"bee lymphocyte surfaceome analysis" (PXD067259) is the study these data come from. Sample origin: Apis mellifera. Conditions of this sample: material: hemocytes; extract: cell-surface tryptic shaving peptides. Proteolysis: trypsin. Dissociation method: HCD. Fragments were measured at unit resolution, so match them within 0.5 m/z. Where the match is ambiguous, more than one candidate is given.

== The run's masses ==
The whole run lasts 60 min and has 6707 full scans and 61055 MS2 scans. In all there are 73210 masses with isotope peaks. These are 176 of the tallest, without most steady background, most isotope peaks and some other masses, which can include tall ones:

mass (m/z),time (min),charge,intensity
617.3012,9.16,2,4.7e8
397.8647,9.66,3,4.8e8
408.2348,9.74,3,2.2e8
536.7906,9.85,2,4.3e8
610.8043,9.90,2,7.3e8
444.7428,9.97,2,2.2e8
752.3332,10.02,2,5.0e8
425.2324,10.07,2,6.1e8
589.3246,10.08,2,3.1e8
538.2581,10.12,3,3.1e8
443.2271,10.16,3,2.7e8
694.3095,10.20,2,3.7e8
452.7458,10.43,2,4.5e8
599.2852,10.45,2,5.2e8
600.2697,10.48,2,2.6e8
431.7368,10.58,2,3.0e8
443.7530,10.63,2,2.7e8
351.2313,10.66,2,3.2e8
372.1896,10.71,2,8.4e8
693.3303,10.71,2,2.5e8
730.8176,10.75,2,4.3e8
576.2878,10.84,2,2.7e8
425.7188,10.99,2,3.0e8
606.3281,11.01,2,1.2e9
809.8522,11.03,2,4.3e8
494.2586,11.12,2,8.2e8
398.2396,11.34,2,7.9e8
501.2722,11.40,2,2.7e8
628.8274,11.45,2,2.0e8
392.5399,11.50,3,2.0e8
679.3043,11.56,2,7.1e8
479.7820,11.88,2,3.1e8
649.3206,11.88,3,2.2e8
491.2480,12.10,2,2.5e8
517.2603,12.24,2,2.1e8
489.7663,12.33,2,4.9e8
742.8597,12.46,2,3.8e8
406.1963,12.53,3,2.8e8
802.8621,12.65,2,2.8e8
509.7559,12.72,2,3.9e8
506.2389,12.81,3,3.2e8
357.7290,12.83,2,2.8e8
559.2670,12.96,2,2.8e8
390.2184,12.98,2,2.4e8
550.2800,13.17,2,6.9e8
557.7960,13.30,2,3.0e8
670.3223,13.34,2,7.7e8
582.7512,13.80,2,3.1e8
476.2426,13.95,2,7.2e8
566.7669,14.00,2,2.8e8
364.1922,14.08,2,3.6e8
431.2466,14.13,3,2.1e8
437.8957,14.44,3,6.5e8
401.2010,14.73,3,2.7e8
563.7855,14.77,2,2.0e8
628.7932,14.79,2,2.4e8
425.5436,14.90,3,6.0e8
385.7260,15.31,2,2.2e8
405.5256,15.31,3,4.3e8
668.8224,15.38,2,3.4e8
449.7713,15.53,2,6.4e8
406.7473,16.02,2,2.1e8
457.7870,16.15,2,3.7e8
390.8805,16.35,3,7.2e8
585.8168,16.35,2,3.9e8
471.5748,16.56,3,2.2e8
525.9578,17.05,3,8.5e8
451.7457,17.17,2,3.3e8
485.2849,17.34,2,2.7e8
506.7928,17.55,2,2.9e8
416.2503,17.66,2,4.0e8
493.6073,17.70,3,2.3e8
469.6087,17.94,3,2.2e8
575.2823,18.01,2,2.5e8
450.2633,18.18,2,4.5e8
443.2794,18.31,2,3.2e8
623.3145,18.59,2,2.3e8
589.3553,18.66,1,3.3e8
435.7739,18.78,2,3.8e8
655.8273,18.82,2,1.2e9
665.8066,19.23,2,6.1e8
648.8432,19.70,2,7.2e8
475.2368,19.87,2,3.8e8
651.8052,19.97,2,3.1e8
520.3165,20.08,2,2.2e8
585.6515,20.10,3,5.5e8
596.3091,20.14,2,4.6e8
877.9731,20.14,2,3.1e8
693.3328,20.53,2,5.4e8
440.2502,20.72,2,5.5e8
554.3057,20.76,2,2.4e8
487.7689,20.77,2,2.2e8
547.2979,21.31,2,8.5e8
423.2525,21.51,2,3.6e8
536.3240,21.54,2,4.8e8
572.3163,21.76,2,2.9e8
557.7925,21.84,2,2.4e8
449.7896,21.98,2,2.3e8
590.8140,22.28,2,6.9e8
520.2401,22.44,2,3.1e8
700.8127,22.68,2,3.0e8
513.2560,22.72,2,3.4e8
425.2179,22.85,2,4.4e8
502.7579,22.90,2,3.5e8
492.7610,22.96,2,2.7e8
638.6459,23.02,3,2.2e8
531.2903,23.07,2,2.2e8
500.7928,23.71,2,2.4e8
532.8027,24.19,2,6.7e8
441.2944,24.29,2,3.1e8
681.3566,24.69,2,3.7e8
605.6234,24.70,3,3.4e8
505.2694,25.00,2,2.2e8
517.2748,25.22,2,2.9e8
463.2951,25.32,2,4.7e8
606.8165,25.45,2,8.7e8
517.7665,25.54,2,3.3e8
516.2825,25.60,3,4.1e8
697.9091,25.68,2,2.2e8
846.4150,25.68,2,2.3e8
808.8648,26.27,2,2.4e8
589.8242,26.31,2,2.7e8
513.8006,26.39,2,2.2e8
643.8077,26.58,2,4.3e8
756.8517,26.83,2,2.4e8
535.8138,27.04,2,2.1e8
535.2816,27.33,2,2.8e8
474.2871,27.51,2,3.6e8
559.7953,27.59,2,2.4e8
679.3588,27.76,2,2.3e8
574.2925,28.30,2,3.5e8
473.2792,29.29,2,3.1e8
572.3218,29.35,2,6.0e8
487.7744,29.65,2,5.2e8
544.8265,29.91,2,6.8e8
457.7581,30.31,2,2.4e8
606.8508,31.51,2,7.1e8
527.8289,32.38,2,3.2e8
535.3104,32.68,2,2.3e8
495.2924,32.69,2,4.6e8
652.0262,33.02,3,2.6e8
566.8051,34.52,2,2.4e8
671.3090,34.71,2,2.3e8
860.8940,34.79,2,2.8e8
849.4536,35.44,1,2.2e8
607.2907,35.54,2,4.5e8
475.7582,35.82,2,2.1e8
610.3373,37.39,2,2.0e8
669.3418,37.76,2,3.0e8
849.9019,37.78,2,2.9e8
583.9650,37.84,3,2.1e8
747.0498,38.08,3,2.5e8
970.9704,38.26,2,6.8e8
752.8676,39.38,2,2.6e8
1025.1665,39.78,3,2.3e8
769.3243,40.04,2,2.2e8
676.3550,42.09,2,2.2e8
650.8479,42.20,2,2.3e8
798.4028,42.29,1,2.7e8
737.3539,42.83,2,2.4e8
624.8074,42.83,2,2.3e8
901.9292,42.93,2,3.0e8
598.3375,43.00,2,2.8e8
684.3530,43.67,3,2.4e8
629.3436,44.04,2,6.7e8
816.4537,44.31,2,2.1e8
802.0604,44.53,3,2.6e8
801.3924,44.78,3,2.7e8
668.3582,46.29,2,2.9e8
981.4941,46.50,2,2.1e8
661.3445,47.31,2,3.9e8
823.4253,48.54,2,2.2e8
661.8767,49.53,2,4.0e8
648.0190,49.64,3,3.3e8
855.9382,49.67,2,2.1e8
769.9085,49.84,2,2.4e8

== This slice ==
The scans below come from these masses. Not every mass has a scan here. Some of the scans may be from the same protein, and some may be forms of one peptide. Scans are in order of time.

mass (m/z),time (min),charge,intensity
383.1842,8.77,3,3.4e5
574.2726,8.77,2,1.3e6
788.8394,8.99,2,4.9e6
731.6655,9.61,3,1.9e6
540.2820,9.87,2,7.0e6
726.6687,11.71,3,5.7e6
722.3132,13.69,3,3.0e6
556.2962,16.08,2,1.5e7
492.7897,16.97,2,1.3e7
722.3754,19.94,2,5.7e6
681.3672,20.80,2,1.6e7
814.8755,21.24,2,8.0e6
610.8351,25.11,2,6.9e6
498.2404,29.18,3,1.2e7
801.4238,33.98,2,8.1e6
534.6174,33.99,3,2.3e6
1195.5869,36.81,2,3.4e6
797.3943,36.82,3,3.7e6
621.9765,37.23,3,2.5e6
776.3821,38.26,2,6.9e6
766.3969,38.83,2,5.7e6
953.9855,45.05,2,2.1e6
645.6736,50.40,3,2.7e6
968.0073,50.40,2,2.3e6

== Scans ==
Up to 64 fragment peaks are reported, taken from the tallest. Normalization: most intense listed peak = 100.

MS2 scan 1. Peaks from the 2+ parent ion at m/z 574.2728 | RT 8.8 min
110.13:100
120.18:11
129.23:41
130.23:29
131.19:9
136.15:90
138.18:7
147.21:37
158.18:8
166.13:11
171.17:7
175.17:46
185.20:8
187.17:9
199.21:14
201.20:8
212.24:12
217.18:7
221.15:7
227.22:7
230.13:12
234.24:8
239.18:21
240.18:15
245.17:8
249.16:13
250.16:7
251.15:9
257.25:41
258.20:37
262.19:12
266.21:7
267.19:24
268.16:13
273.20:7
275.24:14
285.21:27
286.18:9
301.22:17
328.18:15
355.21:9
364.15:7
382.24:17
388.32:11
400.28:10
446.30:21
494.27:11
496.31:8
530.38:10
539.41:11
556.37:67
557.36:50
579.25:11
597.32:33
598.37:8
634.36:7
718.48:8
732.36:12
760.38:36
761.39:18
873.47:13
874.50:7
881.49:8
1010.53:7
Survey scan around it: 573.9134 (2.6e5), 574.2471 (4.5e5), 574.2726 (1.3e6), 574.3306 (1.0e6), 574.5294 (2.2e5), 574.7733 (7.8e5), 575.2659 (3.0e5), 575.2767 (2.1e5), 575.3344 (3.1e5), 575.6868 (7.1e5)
Fragment matches:
y_1-H2O	129.23
immonium Y	136.15
y_1	147.21
a_2	239.18
b_2-H2O	249.16
y_2-H2O	257.25
b_2	267.19
y_2	275.24
b_3-H2O	364.15
b_3	382.24
y_3	388.32
b_5-H2O	579.25
b_5	597.32
b_5+i	598.37
a_6	732.36
b_6	760.38
b_6+i	761.39
b_7	873.47
b_7+i	874.50
y_7	881.49
y_8	1010.53
Best hit: HEDTNYLQK
P(correct): 0.99
From: Leucine-rich repeat-containing protein DDB_G0290503 (LOC113219404, A0A7M7SSA8)

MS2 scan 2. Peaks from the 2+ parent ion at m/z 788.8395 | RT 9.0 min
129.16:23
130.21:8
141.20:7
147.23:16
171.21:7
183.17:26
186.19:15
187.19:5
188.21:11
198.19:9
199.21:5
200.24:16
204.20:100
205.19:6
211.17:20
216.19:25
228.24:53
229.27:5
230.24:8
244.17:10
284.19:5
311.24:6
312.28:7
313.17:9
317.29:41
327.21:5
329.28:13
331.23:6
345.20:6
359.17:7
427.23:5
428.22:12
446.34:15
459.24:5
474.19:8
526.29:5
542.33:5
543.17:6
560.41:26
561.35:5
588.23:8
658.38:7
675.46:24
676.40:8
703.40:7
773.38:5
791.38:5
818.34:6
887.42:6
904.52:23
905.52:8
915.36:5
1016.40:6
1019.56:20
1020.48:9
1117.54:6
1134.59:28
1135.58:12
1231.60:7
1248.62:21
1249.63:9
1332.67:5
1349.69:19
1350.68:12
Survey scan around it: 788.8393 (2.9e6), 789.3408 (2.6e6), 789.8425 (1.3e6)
Fragment matches:
y_1-H2O	129.16
y_1	147.23
y_2-H2O	186.19
a_2	200.24
y_2	204.20
b_2-NH3	211.17
b_2	228.24
b_3-H2O	311.24
b_3-NH3	312.28
y_3	317.29
b_3	329.28
y_4	446.34
y_5-H2O	542.33
y_5	560.41
y_5+i	561.35
y_6-NH3	658.38
y_6	675.46
y_6+i	676.40
y_7-NH3	773.38
y_8-NH3	887.42
y_8	904.52
y_8+i	905.52
y_9	1019.56
y_9+i	1020.48
y_10-NH3	1117.54
y_10	1134.59
y_10+i	1135.58
y_11-NH3	1231.60
y_11	1248.62
y_11+i	1249.63
y_12-NH3	1332.67
y_12	1349.69
y_12+i	1350.68
Best hit: INTNDDNDDNEIGK
P(correct): 0.99
From: Leucine-rich repeat-containing protein DDB_G0290503 (LOC113219404, A0A7M7SSA8)

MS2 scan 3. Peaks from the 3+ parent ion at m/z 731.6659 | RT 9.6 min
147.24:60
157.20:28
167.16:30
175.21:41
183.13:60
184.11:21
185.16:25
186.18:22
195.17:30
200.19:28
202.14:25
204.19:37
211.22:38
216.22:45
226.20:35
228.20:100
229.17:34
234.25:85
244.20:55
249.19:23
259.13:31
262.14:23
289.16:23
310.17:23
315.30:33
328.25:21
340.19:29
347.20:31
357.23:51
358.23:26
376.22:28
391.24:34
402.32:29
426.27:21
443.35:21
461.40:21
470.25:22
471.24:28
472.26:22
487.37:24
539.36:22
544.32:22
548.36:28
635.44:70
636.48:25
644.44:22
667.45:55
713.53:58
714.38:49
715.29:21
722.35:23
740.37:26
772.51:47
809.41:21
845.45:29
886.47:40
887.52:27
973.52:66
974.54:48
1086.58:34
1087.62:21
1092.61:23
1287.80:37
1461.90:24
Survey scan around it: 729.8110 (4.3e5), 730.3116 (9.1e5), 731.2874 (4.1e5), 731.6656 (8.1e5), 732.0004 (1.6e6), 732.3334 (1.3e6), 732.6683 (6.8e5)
Fragment matches:
y_1	147.24
a_2	200.19
b_2-NH3	211.22
y_2-H2O	216.22
b_2	228.20
y_2	234.25
b_3-NH3	340.19
y_3	347.20
b_3	357.23
y_4-H2O	443.35
y_4	461.40
y_5	548.36
y_6	635.44
y_6+i	636.48
y_12^2	644.44
y_7	772.51
y_16^2	845.45
y_8	886.47
y_8+i	887.52
y_9	973.52
y_9+i	974.54
y_10	1086.58
y_10+i	1087.62
y_12	1287.80
y_14	1461.90
Best hit: INEM(ox)NNSSSNLSNHSSNLSK
P(correct): 0.99
From: Leucine-rich repeat-containing protein DDB_G0290503 (LOC113219404, A0A7M7SSA8)

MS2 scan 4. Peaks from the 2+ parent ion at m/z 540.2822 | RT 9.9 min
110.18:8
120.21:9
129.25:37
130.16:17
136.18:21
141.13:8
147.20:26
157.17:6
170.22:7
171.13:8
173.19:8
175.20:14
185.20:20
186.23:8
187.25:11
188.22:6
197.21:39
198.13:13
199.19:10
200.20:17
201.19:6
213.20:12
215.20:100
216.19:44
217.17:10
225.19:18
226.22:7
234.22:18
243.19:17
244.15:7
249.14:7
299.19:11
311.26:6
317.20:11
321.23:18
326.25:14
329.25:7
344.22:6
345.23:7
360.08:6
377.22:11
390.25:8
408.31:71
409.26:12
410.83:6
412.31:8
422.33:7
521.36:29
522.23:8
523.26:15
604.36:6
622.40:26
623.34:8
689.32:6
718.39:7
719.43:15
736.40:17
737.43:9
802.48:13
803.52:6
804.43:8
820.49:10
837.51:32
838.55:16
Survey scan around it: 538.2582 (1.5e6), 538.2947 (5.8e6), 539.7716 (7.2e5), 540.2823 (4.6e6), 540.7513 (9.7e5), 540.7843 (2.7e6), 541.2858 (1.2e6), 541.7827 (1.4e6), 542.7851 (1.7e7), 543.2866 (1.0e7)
Fragment matches:
y_1-H2O	129.25
y_1	147.20
a_2	215.20
b_2-H2O	225.19
y_2	234.22
b_2	243.19
y_3	321.23
b_3-H2O	326.25
b_3	344.22
y_4-H2O	390.25
y_4	408.31
y_4+i	409.26
y_5	521.36
y_5+i	522.23
y_6-H2O	604.36
y_6	622.40
y_6+i	623.34
y_7-H2O	718.39
y_7-NH3	719.43
y_7	736.40
y_7+i	737.43
y_8-NH3	820.49
y_8	837.51
y_8+i	838.55
Best hit: ELTNTISSSK
P(correct): 0.99
From: Leucine-rich repeat-containing protein DDB_G0290503 (LOC113219404, A0A7M7SSA8)

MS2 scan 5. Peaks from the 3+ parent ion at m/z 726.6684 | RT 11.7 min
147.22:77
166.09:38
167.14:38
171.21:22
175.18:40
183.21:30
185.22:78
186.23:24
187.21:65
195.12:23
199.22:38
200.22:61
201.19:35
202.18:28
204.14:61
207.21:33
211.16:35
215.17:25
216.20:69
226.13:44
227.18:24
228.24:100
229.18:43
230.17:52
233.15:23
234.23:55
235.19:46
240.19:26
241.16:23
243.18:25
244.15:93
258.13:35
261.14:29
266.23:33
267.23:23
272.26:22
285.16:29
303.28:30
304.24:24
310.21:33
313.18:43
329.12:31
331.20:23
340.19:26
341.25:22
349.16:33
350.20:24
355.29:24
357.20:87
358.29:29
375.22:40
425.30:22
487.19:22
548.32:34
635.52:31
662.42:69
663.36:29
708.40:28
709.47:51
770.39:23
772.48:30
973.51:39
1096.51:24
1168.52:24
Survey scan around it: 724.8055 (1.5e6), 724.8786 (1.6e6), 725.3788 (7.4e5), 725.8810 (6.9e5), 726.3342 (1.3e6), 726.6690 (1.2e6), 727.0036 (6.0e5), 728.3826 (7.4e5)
Fragment matches:
y_1	147.22
a_2	200.22
b_2-NH3	211.16
b_2	228.24
y_2	234.23
b_3-NH3	340.19
b_3	357.20
b_3+i	358.29
y_5	548.32
y_6	635.52
y_7	772.48
y_9	973.51
Best hit: INEMNNSSSNLSNHSSNLSK as its M+1 isotope
P(correct): 0.90
From: Leucine-rich repeat-containing protein DDB_G0290503 (LOC113219404, A0A7M7SSA8)

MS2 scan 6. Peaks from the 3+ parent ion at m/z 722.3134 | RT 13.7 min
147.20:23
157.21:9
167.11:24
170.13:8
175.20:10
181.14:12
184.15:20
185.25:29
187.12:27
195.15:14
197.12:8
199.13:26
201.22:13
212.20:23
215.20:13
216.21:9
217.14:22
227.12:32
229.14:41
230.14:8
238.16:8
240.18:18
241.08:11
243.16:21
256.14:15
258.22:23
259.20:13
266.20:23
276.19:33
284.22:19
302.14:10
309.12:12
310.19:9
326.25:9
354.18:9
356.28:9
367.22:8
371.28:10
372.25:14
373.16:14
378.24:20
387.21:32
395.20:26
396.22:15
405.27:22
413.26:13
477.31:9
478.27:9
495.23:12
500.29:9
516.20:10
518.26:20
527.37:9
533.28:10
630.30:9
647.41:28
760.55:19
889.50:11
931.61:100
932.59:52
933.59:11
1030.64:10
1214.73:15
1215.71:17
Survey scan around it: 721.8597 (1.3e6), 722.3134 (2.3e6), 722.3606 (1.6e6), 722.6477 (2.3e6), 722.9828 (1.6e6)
Fragment matches:
y_1	147.20
a_2	217.14
b_2-H2O	227.12
y_2-H2O	258.22
y_2	276.19
b_3	302.14
y_3	405.27
b_5 or y_4	518.26
y_5	647.41
y_6	760.55
y_7	889.50
Best hit: EDGESEEKENEEIEIEEK
P(correct): 0.99
From: Leucine-rich repeat-containing protein DDB_G0290503 (LOC113219404, A0A7M7SSA8)

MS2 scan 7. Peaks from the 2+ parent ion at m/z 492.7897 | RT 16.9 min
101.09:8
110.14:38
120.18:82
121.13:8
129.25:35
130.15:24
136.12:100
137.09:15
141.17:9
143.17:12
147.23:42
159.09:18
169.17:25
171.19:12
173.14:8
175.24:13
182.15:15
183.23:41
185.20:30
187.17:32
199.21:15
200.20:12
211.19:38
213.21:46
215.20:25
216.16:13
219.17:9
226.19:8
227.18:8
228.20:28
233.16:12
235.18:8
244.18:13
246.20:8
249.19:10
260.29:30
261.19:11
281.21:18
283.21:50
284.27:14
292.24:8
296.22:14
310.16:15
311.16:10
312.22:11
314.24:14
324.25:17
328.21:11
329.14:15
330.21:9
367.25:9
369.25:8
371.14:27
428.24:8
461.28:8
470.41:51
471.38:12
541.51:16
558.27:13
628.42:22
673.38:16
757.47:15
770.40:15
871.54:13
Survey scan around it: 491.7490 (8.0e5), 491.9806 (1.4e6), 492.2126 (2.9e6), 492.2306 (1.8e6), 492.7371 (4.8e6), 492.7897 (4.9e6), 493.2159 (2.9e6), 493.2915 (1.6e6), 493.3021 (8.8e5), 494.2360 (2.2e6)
Fragment matches:
y_1-H2O	129.25
y_1	147.23
b_2-NH3	211.19
b_2	228.20
y_2	260.29
y_4	470.41
y_4+i	471.38
y_5	541.51
y_6	628.42
y_7	757.47
y_8	871.54
Best hit: LNESAPILK
P(correct): 0.95
From: Leucine-rich repeat-containing protein DDB_G0290503 (LOC113219404, A0A7M7SSA8)

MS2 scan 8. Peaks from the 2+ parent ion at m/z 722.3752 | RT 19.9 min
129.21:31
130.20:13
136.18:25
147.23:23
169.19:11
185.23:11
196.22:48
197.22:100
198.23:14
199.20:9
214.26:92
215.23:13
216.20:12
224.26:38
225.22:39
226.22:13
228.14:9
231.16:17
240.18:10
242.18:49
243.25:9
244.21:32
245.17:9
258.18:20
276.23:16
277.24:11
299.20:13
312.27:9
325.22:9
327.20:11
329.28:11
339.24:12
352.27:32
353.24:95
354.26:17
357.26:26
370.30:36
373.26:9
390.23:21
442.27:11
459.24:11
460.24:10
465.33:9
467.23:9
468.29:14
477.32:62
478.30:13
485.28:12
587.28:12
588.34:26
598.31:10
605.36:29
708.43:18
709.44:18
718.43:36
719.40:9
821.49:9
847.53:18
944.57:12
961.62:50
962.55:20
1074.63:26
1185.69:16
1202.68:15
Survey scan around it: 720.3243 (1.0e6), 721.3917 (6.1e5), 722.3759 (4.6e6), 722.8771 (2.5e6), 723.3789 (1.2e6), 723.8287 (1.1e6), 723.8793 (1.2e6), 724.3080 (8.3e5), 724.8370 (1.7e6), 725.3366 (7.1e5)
Fragment matches:
y_1-H2O	129.21
y_1	147.23
a_2	214.26
b_2-H2O	224.26
b_2-NH3	225.22
b_2	242.18
y_2-H2O	258.18
y_2	276.23
b_3-H2O	352.27
b_3-NH3	353.24
b_3-NH3+i	354.26
b_3	370.30
y_3-NH3	373.26
y_3	390.23
b_4-H2O	465.33
y_4	477.32
y_4+i	478.30
y_5-NH3	588.34
y_5	605.36
b_6-H2O	708.43
y_6	718.43
y_6+i	719.40
b_7-H2O	821.49
y_7	847.53
y_8	961.62
y_8+i	962.55
y_9	1074.63
y_10-NH3	1185.69
y_10	1202.68
Best hit: QLQINELQSNEK
P(correct): 0.99
From: Leucine-rich repeat-containing protein DDB_G0290503 (LOC113219404, A0A7M7SSA8)

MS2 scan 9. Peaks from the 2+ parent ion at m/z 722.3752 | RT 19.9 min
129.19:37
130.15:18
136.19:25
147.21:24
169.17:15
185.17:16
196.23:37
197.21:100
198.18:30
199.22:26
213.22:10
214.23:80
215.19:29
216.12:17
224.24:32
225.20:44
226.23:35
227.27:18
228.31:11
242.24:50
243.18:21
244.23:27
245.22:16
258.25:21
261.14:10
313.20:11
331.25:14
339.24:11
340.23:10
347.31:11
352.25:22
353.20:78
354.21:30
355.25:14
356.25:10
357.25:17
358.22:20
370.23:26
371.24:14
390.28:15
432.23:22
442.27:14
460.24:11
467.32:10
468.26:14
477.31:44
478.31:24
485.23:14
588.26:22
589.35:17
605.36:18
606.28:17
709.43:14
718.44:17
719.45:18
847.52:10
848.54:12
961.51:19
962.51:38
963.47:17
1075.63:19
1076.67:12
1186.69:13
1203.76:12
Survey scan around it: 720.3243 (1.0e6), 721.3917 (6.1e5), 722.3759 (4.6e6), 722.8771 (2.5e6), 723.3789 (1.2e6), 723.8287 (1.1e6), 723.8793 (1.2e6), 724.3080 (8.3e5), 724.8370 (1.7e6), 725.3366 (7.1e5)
The same precursor as scan 8 and at about the same time. Recurring here: that scan's b_3, y_1, y_3, y_4, y_5, y_6, y_7 and y_8.
Fragment matches:
y_1-H2O	129.19
y_1	147.21
a_2	214.23
b_2-H2O	224.24
b_2-NH3	225.20
b_2	242.24
y_2-H2O	258.25
b_3-H2O	352.25
b_3-NH3	353.20
b_3	370.23
y_3	390.28
y_4-NH3	460.24
y_4	477.31
y_5-NH3	588.26
y_5	605.36
b_6-NH3	709.43
y_6	718.44
y_7	847.52
y_8	961.51
Best hit: QLQINELQSNEK
P(correct): 0.99
From: Leucine-rich repeat-containing protein DDB_G0290503 (LOC113219404, A0A7M7SSA8)

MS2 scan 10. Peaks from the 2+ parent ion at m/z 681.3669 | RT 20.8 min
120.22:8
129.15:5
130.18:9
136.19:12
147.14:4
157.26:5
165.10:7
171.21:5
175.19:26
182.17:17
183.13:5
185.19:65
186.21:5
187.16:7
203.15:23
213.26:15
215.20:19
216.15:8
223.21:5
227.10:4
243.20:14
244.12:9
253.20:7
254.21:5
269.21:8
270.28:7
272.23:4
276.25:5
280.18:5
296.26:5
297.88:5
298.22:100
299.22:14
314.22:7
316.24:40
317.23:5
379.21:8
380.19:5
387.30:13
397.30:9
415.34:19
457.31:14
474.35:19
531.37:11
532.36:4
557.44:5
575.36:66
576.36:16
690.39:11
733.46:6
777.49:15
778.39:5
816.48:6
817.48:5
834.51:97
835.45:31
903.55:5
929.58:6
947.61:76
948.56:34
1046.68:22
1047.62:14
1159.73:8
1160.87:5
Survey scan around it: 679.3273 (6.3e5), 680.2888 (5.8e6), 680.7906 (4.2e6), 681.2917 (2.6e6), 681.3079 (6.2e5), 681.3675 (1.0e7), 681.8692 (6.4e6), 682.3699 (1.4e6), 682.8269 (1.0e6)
Fragment matches:
y_1-H2O	157.26
y_1 or a_2	175.19
b_2-H2O	185.19
b_2	203.15
y_2	276.25
b_3-H2O	298.22
b_3	316.24
a_4	387.30
b_4-H2O	397.30
b_4	415.34
y_4-NH3	457.31
y_4	474.35
y_5	575.36
y_5+i	576.36
y_6	690.39
y_7	777.49
y_7+i	778.39
y_8-H2O	816.48
y_8	834.51
y_8+i	835.45
y_9-H2O	929.58
y_9	947.61
y_9+i	948.56
y_10	1046.68
y_10+i	1047.62
y_11	1159.73
y_11+i	1160.87
Best hit: TTLVLGSDTPTTR
P(correct): 0.99
From: Leucine-rich repeat-containing protein DDB_G0290503 (LOC113219404, A0A7M7SSA8)

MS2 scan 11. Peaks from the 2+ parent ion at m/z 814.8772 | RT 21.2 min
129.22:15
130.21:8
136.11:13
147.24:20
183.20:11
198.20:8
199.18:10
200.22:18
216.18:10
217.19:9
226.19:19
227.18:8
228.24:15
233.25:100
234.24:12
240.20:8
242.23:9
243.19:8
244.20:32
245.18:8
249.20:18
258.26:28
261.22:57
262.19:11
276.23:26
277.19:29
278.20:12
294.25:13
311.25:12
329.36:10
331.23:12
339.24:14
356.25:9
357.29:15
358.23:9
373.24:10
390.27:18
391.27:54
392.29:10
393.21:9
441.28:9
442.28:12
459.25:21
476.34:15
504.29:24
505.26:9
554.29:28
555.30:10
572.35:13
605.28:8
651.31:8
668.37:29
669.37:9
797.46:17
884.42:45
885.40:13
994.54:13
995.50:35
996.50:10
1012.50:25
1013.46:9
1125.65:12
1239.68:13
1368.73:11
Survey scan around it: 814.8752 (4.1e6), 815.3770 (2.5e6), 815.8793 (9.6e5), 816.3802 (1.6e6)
Fragment matches:
y_1-H2O	129.22
immonium Y	136.11
y_1	147.24
a_2	233.25
y_2-H2O	258.26
b_2	261.22
y_2	276.23
y_3-H2O or b_3-NH3	373.24
b_3	390.27
y_3	391.27
y_3+i	392.29
a_4	476.34
b_4	504.29
b_4+i	505.26
y_4	554.29
y_4+i	555.30
y_5-NH3	651.31
y_5	668.37
y_5+i	669.37
y_6	797.46
y_7	884.42
y_7+i	885.40
y_8-NH3	995.50
y_8-NH3+i	996.50
y_8	1012.50
y_8+i	1013.46
y_9	1125.65
y_10	1239.68
y_11	1368.73
Best hit: IFENIQSENYDEK
P(correct): 0.99
From: Leucine-rich repeat-containing protein DDB_G0290503 (LOC113219404, A0A7M7SSA8)

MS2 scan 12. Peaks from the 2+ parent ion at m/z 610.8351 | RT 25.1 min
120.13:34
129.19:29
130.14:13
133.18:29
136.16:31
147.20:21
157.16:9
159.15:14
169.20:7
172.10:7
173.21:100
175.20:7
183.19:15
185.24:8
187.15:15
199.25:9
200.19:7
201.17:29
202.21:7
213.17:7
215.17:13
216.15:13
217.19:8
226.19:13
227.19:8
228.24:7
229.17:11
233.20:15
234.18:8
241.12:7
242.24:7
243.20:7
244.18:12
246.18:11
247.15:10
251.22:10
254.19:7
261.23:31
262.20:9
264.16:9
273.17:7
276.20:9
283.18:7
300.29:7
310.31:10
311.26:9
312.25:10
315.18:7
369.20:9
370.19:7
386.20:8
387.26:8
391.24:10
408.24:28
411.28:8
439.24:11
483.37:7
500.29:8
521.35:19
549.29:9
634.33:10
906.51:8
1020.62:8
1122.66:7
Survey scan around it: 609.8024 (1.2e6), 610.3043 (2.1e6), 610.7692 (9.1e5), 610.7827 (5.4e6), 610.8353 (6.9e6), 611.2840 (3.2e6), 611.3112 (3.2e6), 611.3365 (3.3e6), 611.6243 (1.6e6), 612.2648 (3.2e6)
Fragment matches:
immonium F	120.13
y_1-H2O	129.19
y_1	147.20
a_2	173.21
b_2-H2O	183.19
b_2	201.17
y_2-H2O	243.20
y_2-NH3	244.18
y_2	261.23
b_3	315.18
y_3-NH3	391.24
y_3	408.24
y_4	521.35
y_5	634.33
y_8	906.51
y_9	1020.62
Best hit: SLNGSQIIFNK
P(correct): 0.99
From: Leucine-rich repeat-containing protein DDB_G0290503 (LOC113219404, A0A7M7SSA8)

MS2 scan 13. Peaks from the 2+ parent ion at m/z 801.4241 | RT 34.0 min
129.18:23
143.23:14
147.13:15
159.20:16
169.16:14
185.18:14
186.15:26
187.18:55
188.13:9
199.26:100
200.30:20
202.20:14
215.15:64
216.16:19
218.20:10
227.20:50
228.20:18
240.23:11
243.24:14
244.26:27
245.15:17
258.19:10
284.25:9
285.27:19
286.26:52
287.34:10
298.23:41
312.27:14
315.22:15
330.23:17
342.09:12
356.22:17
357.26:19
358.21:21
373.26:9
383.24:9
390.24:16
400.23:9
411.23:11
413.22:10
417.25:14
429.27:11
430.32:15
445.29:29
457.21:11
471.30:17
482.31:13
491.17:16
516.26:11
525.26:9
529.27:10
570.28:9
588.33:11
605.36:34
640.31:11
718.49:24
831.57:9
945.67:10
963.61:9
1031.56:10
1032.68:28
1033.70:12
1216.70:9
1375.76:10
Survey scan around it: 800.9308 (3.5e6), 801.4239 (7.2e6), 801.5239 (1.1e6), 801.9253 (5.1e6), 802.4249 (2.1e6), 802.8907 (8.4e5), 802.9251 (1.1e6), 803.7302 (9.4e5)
Fragment matches:
y_1-H2O	129.18
y_1	147.13
a_2	199.26
b_2	227.20
y_2-H2O	258.19
b_3	356.22
y_3-NH3	373.26
y_3	390.24
b_4	471.30
y_4	491.17
b_5	570.28
y_5-NH3	588.33
y_5	605.36
y_6	718.49
y_7	831.57
y_8	945.67
y_9	1032.68
y_9+i	1033.70
y_12	1375.76
Best hit: IIEDVSNLINTNEK
P(correct): 0.99
From: Leucine-rich repeat-containing protein DDB_G0290503 (LOC113219404, A0A7M7SSA8)

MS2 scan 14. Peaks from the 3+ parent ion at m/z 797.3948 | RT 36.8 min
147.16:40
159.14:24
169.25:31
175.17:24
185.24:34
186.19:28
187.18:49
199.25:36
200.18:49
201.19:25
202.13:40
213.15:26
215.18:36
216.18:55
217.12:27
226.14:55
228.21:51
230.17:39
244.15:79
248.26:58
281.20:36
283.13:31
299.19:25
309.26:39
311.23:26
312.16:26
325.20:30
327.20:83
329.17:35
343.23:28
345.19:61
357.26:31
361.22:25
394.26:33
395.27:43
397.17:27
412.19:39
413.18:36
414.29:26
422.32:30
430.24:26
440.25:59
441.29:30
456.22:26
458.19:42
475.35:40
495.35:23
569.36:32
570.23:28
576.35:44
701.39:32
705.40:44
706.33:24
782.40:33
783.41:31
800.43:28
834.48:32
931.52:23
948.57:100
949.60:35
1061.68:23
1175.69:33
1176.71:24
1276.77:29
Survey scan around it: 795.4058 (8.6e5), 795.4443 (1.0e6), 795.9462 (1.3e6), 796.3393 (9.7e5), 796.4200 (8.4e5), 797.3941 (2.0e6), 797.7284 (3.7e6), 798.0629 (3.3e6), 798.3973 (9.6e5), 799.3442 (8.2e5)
Fragment matches:
y_1	147.16
a_2	216.18
b_2-H2O	226.14
b_2	244.15
y_2	248.26
b_3-H2O	327.20
y_3-H2O	343.23
b_3	345.19
y_3	361.22
a_4	430.24
b_4-H2O	440.25
b_4	458.19
y_4	475.35
y_5	576.35
b_6	701.39
y_6	705.40
y_6+i	706.33
b_7-H2O	782.40
b_7	800.43
y_7	834.48
y_8-NH3	931.52
y_8	948.57
y_8+i	949.60
y_9	1061.68
y_10	1175.69
y_10+i	1176.71
y_11	1276.77
Best hit: ENTIENVSNLTNINEETNITK
P(correct): 0.99
From: Leucine-rich repeat-containing protein DDB_G0290503 (LOC113219404, A0A7M7SSA8)

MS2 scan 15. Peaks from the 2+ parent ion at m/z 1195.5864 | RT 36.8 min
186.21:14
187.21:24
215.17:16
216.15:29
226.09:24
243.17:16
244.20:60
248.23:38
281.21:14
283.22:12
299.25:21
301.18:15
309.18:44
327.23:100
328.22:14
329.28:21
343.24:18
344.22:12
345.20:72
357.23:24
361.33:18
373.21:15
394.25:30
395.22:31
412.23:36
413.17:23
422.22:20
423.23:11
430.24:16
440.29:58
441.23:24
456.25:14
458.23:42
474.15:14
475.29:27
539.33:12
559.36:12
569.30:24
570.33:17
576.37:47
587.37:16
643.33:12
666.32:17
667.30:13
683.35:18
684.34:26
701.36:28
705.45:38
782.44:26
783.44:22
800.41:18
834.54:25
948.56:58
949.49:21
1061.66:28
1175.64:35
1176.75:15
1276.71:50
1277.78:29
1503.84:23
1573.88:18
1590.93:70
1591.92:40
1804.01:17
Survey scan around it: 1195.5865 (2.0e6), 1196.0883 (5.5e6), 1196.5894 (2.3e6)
The same neutral mass as scan 14, in a different charge state and at about the same time. Recurring here: that scan's y_4, y_5, y_6, y_7, y_8, y_9, y_10 and y_11.
Fragment matches:
a_2	216.15
b_2-H2O	226.09
b_2	244.20
y_2	248.23
b_3-H2O	327.23
y_3-H2O	343.24
b_3	345.20
y_3	361.33
a_4	430.24
b_4-H2O	440.29
b_4	458.23
y_4	475.29
a_5 or y_5-NH3	559.36
b_5-H2O	569.30
y_5	576.37
b_5	587.37
b_6-H2O	683.35
b_6-NH3	684.34
b_6	701.36
y_6	705.45
b_7-H2O	782.44
b_7	800.41
y_7	834.54
y_8	948.56
y_8+i	949.49
y_9	1061.66
y_10	1175.64
y_10+i	1176.75
y_11	1276.71
y_11+i	1277.78
y_13	1503.84
y_14-NH3	1573.88
y_14	1590.93
y_14+i	1591.92
y_16	1804.01
Best hit: ENTIENVSNLTNINEETNITK
P(correct): 0.99
From: Leucine-rich repeat-containing protein DDB_G0290503 (LOC113219404, A0A7M7SSA8)

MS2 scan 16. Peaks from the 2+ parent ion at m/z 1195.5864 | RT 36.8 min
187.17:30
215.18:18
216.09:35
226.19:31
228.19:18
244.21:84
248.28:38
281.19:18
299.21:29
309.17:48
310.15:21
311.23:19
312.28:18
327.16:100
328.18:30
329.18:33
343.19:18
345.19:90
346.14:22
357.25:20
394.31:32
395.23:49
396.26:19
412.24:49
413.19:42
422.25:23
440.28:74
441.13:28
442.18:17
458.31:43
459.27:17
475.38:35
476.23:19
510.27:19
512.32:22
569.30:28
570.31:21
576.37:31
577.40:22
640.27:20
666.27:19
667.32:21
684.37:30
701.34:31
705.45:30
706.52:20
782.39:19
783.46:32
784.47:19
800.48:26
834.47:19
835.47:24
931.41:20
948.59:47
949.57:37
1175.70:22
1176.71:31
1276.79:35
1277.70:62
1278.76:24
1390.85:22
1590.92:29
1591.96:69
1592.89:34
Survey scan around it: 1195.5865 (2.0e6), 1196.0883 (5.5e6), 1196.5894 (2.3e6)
Same precursor as scan 15 and at about the same time. Recurring here: scan 15's y_4, y_5, y_6, y_7, y_8, y_10, y_11 and y_14.
Fragment matches:
a_2	216.09
b_2-H2O	226.19
b_2	244.21
y_2	248.28
b_3-H2O	327.16
b_3	345.19
b_4-H2O	440.28
b_4-H2O+i	441.13
b_4	458.31
b_4+i	459.27
y_4	475.38
b_5-H2O	569.30
y_5	576.37
b_6-NH3	684.37
b_6	701.34
y_6	705.45
b_7-H2O	782.39
b_7-NH3	783.46
b_7-NH3+i	784.47
b_7	800.48
y_7	834.47
y_8	948.59
y_10	1175.70
y_11	1276.79
y_14	1590.92
Best hit: ENTIENVSNLTNINEETNITK
P(correct): 0.99
From: Leucine-rich repeat-containing protein DDB_G0290503 (LOC113219404, A0A7M7SSA8)

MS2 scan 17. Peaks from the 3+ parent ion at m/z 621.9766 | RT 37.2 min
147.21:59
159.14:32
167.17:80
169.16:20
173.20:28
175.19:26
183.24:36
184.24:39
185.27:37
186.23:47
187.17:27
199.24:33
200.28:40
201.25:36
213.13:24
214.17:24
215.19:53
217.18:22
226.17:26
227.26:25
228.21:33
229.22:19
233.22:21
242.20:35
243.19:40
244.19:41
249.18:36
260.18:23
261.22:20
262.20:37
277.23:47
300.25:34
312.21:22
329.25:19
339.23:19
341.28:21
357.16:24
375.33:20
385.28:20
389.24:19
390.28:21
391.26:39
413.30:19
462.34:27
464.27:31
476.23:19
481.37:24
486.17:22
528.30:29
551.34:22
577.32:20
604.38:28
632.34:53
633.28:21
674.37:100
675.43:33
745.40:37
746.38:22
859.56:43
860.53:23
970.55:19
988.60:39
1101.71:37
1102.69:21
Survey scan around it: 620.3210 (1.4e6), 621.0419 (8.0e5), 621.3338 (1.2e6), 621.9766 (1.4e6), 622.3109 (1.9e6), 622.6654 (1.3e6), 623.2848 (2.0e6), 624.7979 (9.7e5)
Fragment matches:
y_1	147.21
b_2-H2O	242.20
b_2-NH3	243.19
b_2	260.18
y_2	262.20
y_3	375.33
b_3-H2O	389.24
b_3-NH3	390.28
y_4	462.34
y_10^2	551.34
y_5	577.32
b_5-H2O	632.34
y_6	674.37
y_6+i	675.43
b_13^2 or b_6-H2O	745.40
y_8 or b_15^2	859.56
y_9-H2O	970.55
y_9	988.60
y_10	1101.71
y_10+i	1102.69
Best hit: QMFENILEGKPDSLDK
P(correct): 0.99
From: Leucine-rich repeat-containing protein DDB_G0290503 (LOC113219404, A0A7M7SSA8)

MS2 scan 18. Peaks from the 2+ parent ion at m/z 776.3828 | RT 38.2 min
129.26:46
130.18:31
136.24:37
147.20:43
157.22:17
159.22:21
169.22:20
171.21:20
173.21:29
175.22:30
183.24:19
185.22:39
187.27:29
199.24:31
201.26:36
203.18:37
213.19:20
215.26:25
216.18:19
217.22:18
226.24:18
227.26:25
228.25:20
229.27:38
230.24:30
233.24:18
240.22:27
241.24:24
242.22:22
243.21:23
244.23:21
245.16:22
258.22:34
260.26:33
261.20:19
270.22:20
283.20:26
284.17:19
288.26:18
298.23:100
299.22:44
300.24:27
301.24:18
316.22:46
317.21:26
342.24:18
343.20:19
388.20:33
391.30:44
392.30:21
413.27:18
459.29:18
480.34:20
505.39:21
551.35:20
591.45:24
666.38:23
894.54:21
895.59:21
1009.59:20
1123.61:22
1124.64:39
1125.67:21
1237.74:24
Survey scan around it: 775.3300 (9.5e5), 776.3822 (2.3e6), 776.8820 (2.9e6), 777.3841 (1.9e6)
Fragment matches:
y_1-H2O	129.26
y_1	147.20
a_2	175.22
b_2	203.18
y_2-NH3	243.21
y_2	260.26
a_3	288.26
b_3-H2O	298.23
b_3	316.22
y_3	391.30
y_5	591.45
y_8	894.54
y_10	1123.61
Best hit: DSILDNSTDSLMLK
P(correct): 0.99
From: Leucine-rich repeat-containing protein DDB_G0290503 (LOC113219404, A0A7M7SSA8)

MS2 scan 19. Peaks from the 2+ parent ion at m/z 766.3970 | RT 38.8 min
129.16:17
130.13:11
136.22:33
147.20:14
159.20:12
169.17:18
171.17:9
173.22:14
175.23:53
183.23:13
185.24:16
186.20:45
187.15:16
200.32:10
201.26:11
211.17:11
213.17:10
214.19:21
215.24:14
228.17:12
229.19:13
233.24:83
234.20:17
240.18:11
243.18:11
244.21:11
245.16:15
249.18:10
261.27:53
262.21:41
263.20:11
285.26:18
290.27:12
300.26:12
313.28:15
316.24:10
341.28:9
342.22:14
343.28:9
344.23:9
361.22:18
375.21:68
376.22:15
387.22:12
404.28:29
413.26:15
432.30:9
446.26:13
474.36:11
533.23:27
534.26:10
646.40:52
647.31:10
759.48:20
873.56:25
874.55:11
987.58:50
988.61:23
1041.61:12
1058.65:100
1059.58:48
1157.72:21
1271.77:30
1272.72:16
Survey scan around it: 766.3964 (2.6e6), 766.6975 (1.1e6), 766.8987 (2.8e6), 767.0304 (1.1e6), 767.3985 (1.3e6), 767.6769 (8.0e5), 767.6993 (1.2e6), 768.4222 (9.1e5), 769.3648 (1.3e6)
Fragment matches:
y_1	175.23
a_2	233.24
b_2-H2O	243.18
b_2	261.27
y_2	290.27
b_3	375.21
b_3+i	376.22
y_3-NH3	387.22
y_3	404.28
b_4	474.36
y_4	533.23
y_4+i	534.26
y_5	646.40
y_5+i	647.31
y_6	759.48
y_7	873.56
y_7+i	874.55
y_8	987.58
y_8+i	988.61
y_9-NH3	1041.61
y_9	1058.65
y_9+i	1059.58
y_10	1157.72
y_11	1271.77
y_11+i	1272.72
Best hit: LFNVANNILENDR
P(correct): 0.99
From: Leucine-rich repeat-containing protein DDB_G0290503 (LOC113219404, A0A7M7SSA8)

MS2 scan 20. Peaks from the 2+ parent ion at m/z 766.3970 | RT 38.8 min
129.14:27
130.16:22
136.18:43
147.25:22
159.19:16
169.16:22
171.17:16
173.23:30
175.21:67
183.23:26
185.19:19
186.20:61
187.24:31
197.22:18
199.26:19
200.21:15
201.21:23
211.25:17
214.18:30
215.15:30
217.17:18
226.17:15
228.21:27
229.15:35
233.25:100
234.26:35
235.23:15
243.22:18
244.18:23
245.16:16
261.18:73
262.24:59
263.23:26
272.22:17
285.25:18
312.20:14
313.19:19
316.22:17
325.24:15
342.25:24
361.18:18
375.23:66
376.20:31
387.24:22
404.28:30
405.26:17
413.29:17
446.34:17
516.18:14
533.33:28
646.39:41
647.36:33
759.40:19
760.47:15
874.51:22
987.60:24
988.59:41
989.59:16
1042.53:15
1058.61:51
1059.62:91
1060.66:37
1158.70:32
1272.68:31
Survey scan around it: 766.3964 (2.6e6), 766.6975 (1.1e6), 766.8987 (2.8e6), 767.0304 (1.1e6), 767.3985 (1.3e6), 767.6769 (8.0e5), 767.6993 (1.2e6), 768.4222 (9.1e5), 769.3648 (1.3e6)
Same precursor as scan 19 and at about the same time. The peaks in common include that scan's b_3, y_1, y_3, y_4, y_5, y_6, y_8 and y_9.
Fragment matches:
y_1	175.21
a_2	233.25
b_2-H2O	243.22
b_2	261.18
y_2-H2O	272.22
b_3	375.23
y_3-NH3	387.24
y_3	404.28
a_4	446.34
y_4	533.33
y_5	646.39
y_6	759.40
y_8	987.60
y_9	1058.61
Best hit: LFNVANNILENDR
P(correct): 0.99
From: Leucine-rich repeat-containing protein DDB_G0290503 (LOC113219404, A0A7M7SSA8)

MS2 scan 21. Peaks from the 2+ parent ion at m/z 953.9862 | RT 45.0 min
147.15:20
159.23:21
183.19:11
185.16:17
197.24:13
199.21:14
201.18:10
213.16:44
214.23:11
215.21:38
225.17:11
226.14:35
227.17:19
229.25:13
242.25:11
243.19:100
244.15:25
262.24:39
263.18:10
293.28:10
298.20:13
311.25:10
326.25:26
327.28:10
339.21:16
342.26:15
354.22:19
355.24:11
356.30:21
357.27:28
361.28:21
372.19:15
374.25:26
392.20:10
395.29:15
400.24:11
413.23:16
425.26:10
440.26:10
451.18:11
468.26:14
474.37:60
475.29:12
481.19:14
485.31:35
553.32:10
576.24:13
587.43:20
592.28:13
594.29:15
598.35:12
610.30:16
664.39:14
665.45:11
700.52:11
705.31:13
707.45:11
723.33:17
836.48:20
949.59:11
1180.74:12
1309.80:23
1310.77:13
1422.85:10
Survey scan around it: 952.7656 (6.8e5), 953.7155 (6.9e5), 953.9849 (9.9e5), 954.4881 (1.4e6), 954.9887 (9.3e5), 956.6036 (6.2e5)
Fragment matches:
y_1	147.15
a_2	215.21
b_2-H2O	225.17
b_2	243.19
y_2	262.24
b_3-H2O	339.21
b_3	357.27
y_3	361.28
b_4-NH3	468.26
y_4	474.37
y_4+i	475.29
b_4	485.31
y_5	587.43
b_5	598.35
y_6	700.52
y_10	1180.74
y_11	1309.80
y_11+i	1310.77
y_12	1422.85
Best hit: LENQIESDYDLILVDK
P(correct): 0.99
From: Leucine-rich repeat-containing protein DDB_G0290503 (LOC113219404, A0A7M7SSA8)

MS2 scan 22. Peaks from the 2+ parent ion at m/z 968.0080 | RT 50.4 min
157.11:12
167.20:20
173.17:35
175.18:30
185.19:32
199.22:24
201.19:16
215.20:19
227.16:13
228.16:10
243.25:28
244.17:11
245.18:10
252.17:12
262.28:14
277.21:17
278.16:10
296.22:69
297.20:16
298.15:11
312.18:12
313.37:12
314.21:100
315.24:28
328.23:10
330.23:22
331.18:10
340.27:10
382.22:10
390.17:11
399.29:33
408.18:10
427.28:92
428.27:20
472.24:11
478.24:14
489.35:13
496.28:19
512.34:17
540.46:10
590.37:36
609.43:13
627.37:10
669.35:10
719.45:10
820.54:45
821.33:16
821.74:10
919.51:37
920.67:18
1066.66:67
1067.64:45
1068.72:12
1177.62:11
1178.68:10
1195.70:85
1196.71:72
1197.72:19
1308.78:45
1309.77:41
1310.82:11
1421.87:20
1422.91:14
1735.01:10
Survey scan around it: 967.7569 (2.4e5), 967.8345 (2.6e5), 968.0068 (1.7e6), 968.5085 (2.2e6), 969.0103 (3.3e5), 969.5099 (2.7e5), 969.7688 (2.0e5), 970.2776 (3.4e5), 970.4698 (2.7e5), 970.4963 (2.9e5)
Fragment matches:
y_1-H2O	157.11
a_2	173.17
y_1	175.18
b_2	201.19
y_2	262.28
y_4	489.35
b_5-H2O	496.28
y_5	590.37
b_6-H2O	609.43
b_6	627.37
y_6	719.45
y_7	820.54
y_8	919.51
y_8+i	920.67
y_9	1066.66
y_9+i	1067.64
y_10-H2O	1177.62
y_10	1195.70
y_10+i	1196.71
y_11	1308.78
y_11+i	1309.77
y_12	1421.87
y_12+i	1422.91
y_15	1735.01
Best hit: SLPSELIEFVTETNLSR
P(correct): 0.99
From: Leucine-rich repeat-containing protein DDB_G0290503 (LOC113219404, A0A7M7SSA8)

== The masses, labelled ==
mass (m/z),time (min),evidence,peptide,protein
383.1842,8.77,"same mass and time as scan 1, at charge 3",HEDTNYLQK,Leucine-rich repeat-containing protein DDB_G0290503 (A0A7M7SSA8)
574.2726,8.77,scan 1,HEDTNYLQK,Leucine-rich repeat-containing protein DDB_G0290503 (A0A7M7SSA8)
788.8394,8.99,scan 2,INTNDDNDDNEIGK,Leucine-rich repeat-containing protein DDB_G0290503 (A0A7M7SSA8)
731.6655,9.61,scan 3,INEM(ox)NNSSSNLSNHSSNLSK,Leucine-rich repeat-containing protein DDB_G0290503 (A0A7M7SSA8)
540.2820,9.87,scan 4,ELTNTISSSK,Leucine-rich repeat-containing protein DDB_G0290503 (A0A7M7SSA8)
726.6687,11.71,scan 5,INEMNNSSSNLSNHSSNLSK as its M+1 isotope,Leucine-rich repeat-containing protein DDB_G0290503 (A0A7M7SSA8)
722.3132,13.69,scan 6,EDGESEEKENEEIEIEEK,Leucine-rich repeat-containing protein DDB_G0290503 (A0A7M7SSA8)
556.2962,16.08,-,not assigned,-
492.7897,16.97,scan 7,LNESAPILK,Leucine-rich repeat-containing protein DDB_G0290503 (A0A7M7SSA8)
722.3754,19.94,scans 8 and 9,QLQINELQSNEK,Leucine-rich repeat-containing protein DDB_G0290503 (A0A7M7SSA8)
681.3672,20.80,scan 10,TTLVLGSDTPTTR,Leucine-rich repeat-containing protein DDB_G0290503 (A0A7M7SSA8)
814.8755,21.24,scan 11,IFENIQSENYDEK,Leucine-rich repeat-containing protein DDB_G0290503 (A0A7M7SSA8)
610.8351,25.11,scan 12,SLNGSQIIFNK,Leucine-rich repeat-containing protein DDB_G0290503 (A0A7M7SSA8)
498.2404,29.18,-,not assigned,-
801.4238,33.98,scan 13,IIEDVSNLINTNEK,Leucine-rich repeat-containing protein DDB_G0290503 (A0A7M7SSA8)
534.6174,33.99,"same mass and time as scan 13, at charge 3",IIEDVSNLINTNEK,Leucine-rich repeat-containing protein DDB_G0290503 (A0A7M7SSA8)
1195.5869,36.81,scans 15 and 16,ENTIENVSNLTNINEETNITK,Leucine-rich repeat-containing protein DDB_G0290503 (A0A7M7SSA8)
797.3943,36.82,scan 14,ENTIENVSNLTNINEETNITK,Leucine-rich repeat-containing protein DDB_G0290503 (A0A7M7SSA8)
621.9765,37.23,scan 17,QMFENILEGKPDSLDK,Leucine-rich repeat-containing protein DDB_G0290503 (A0A7M7SSA8)
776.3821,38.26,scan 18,DSILDNSTDSLMLK,Leucine-rich repeat-containing protein DDB_G0290503 (A0A7M7SSA8)
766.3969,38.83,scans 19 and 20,LFNVANNILENDR,Leucine-rich repeat-containing protein DDB_G0290503 (A0A7M7SSA8)
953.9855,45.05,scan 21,LENQIESDYDLILVDK,Leucine-rich repeat-containing protein DDB_G0290503 (A0A7M7SSA8)
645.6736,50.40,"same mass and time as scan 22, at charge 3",SLPSELIEFVTETNLSR,Leucine-rich repeat-containing protein DDB_G0290503 (A0A7M7SSA8)
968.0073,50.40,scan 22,SLPSELIEFVTETNLSR,Leucine-rich repeat-containing protein DDB_G0290503 (A0A7M7SSA8)

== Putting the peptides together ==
- Scans 1, 2, 3, 4, 5, 6, 7, 8, 9, 10, 11, 12, 13, 14, 15, 16, 17, 18, 19, 20, 21 and 22: 17 peptides of Leucine-rich repeat-containing protein DDB_G0290503 (LOC113219404, A0A7M7SSA8). These scans cover residues 676-704, 754-767, 769-780, 838-853, 1192-1209, 1251-1261, 1338-1354, 1366-1378, 1385-1393, 1400-1409, 1440-1452, 1496-1509, 1530-1545, 1560-1573, 1617-1629 and 1641-1661 of its 1667 residues.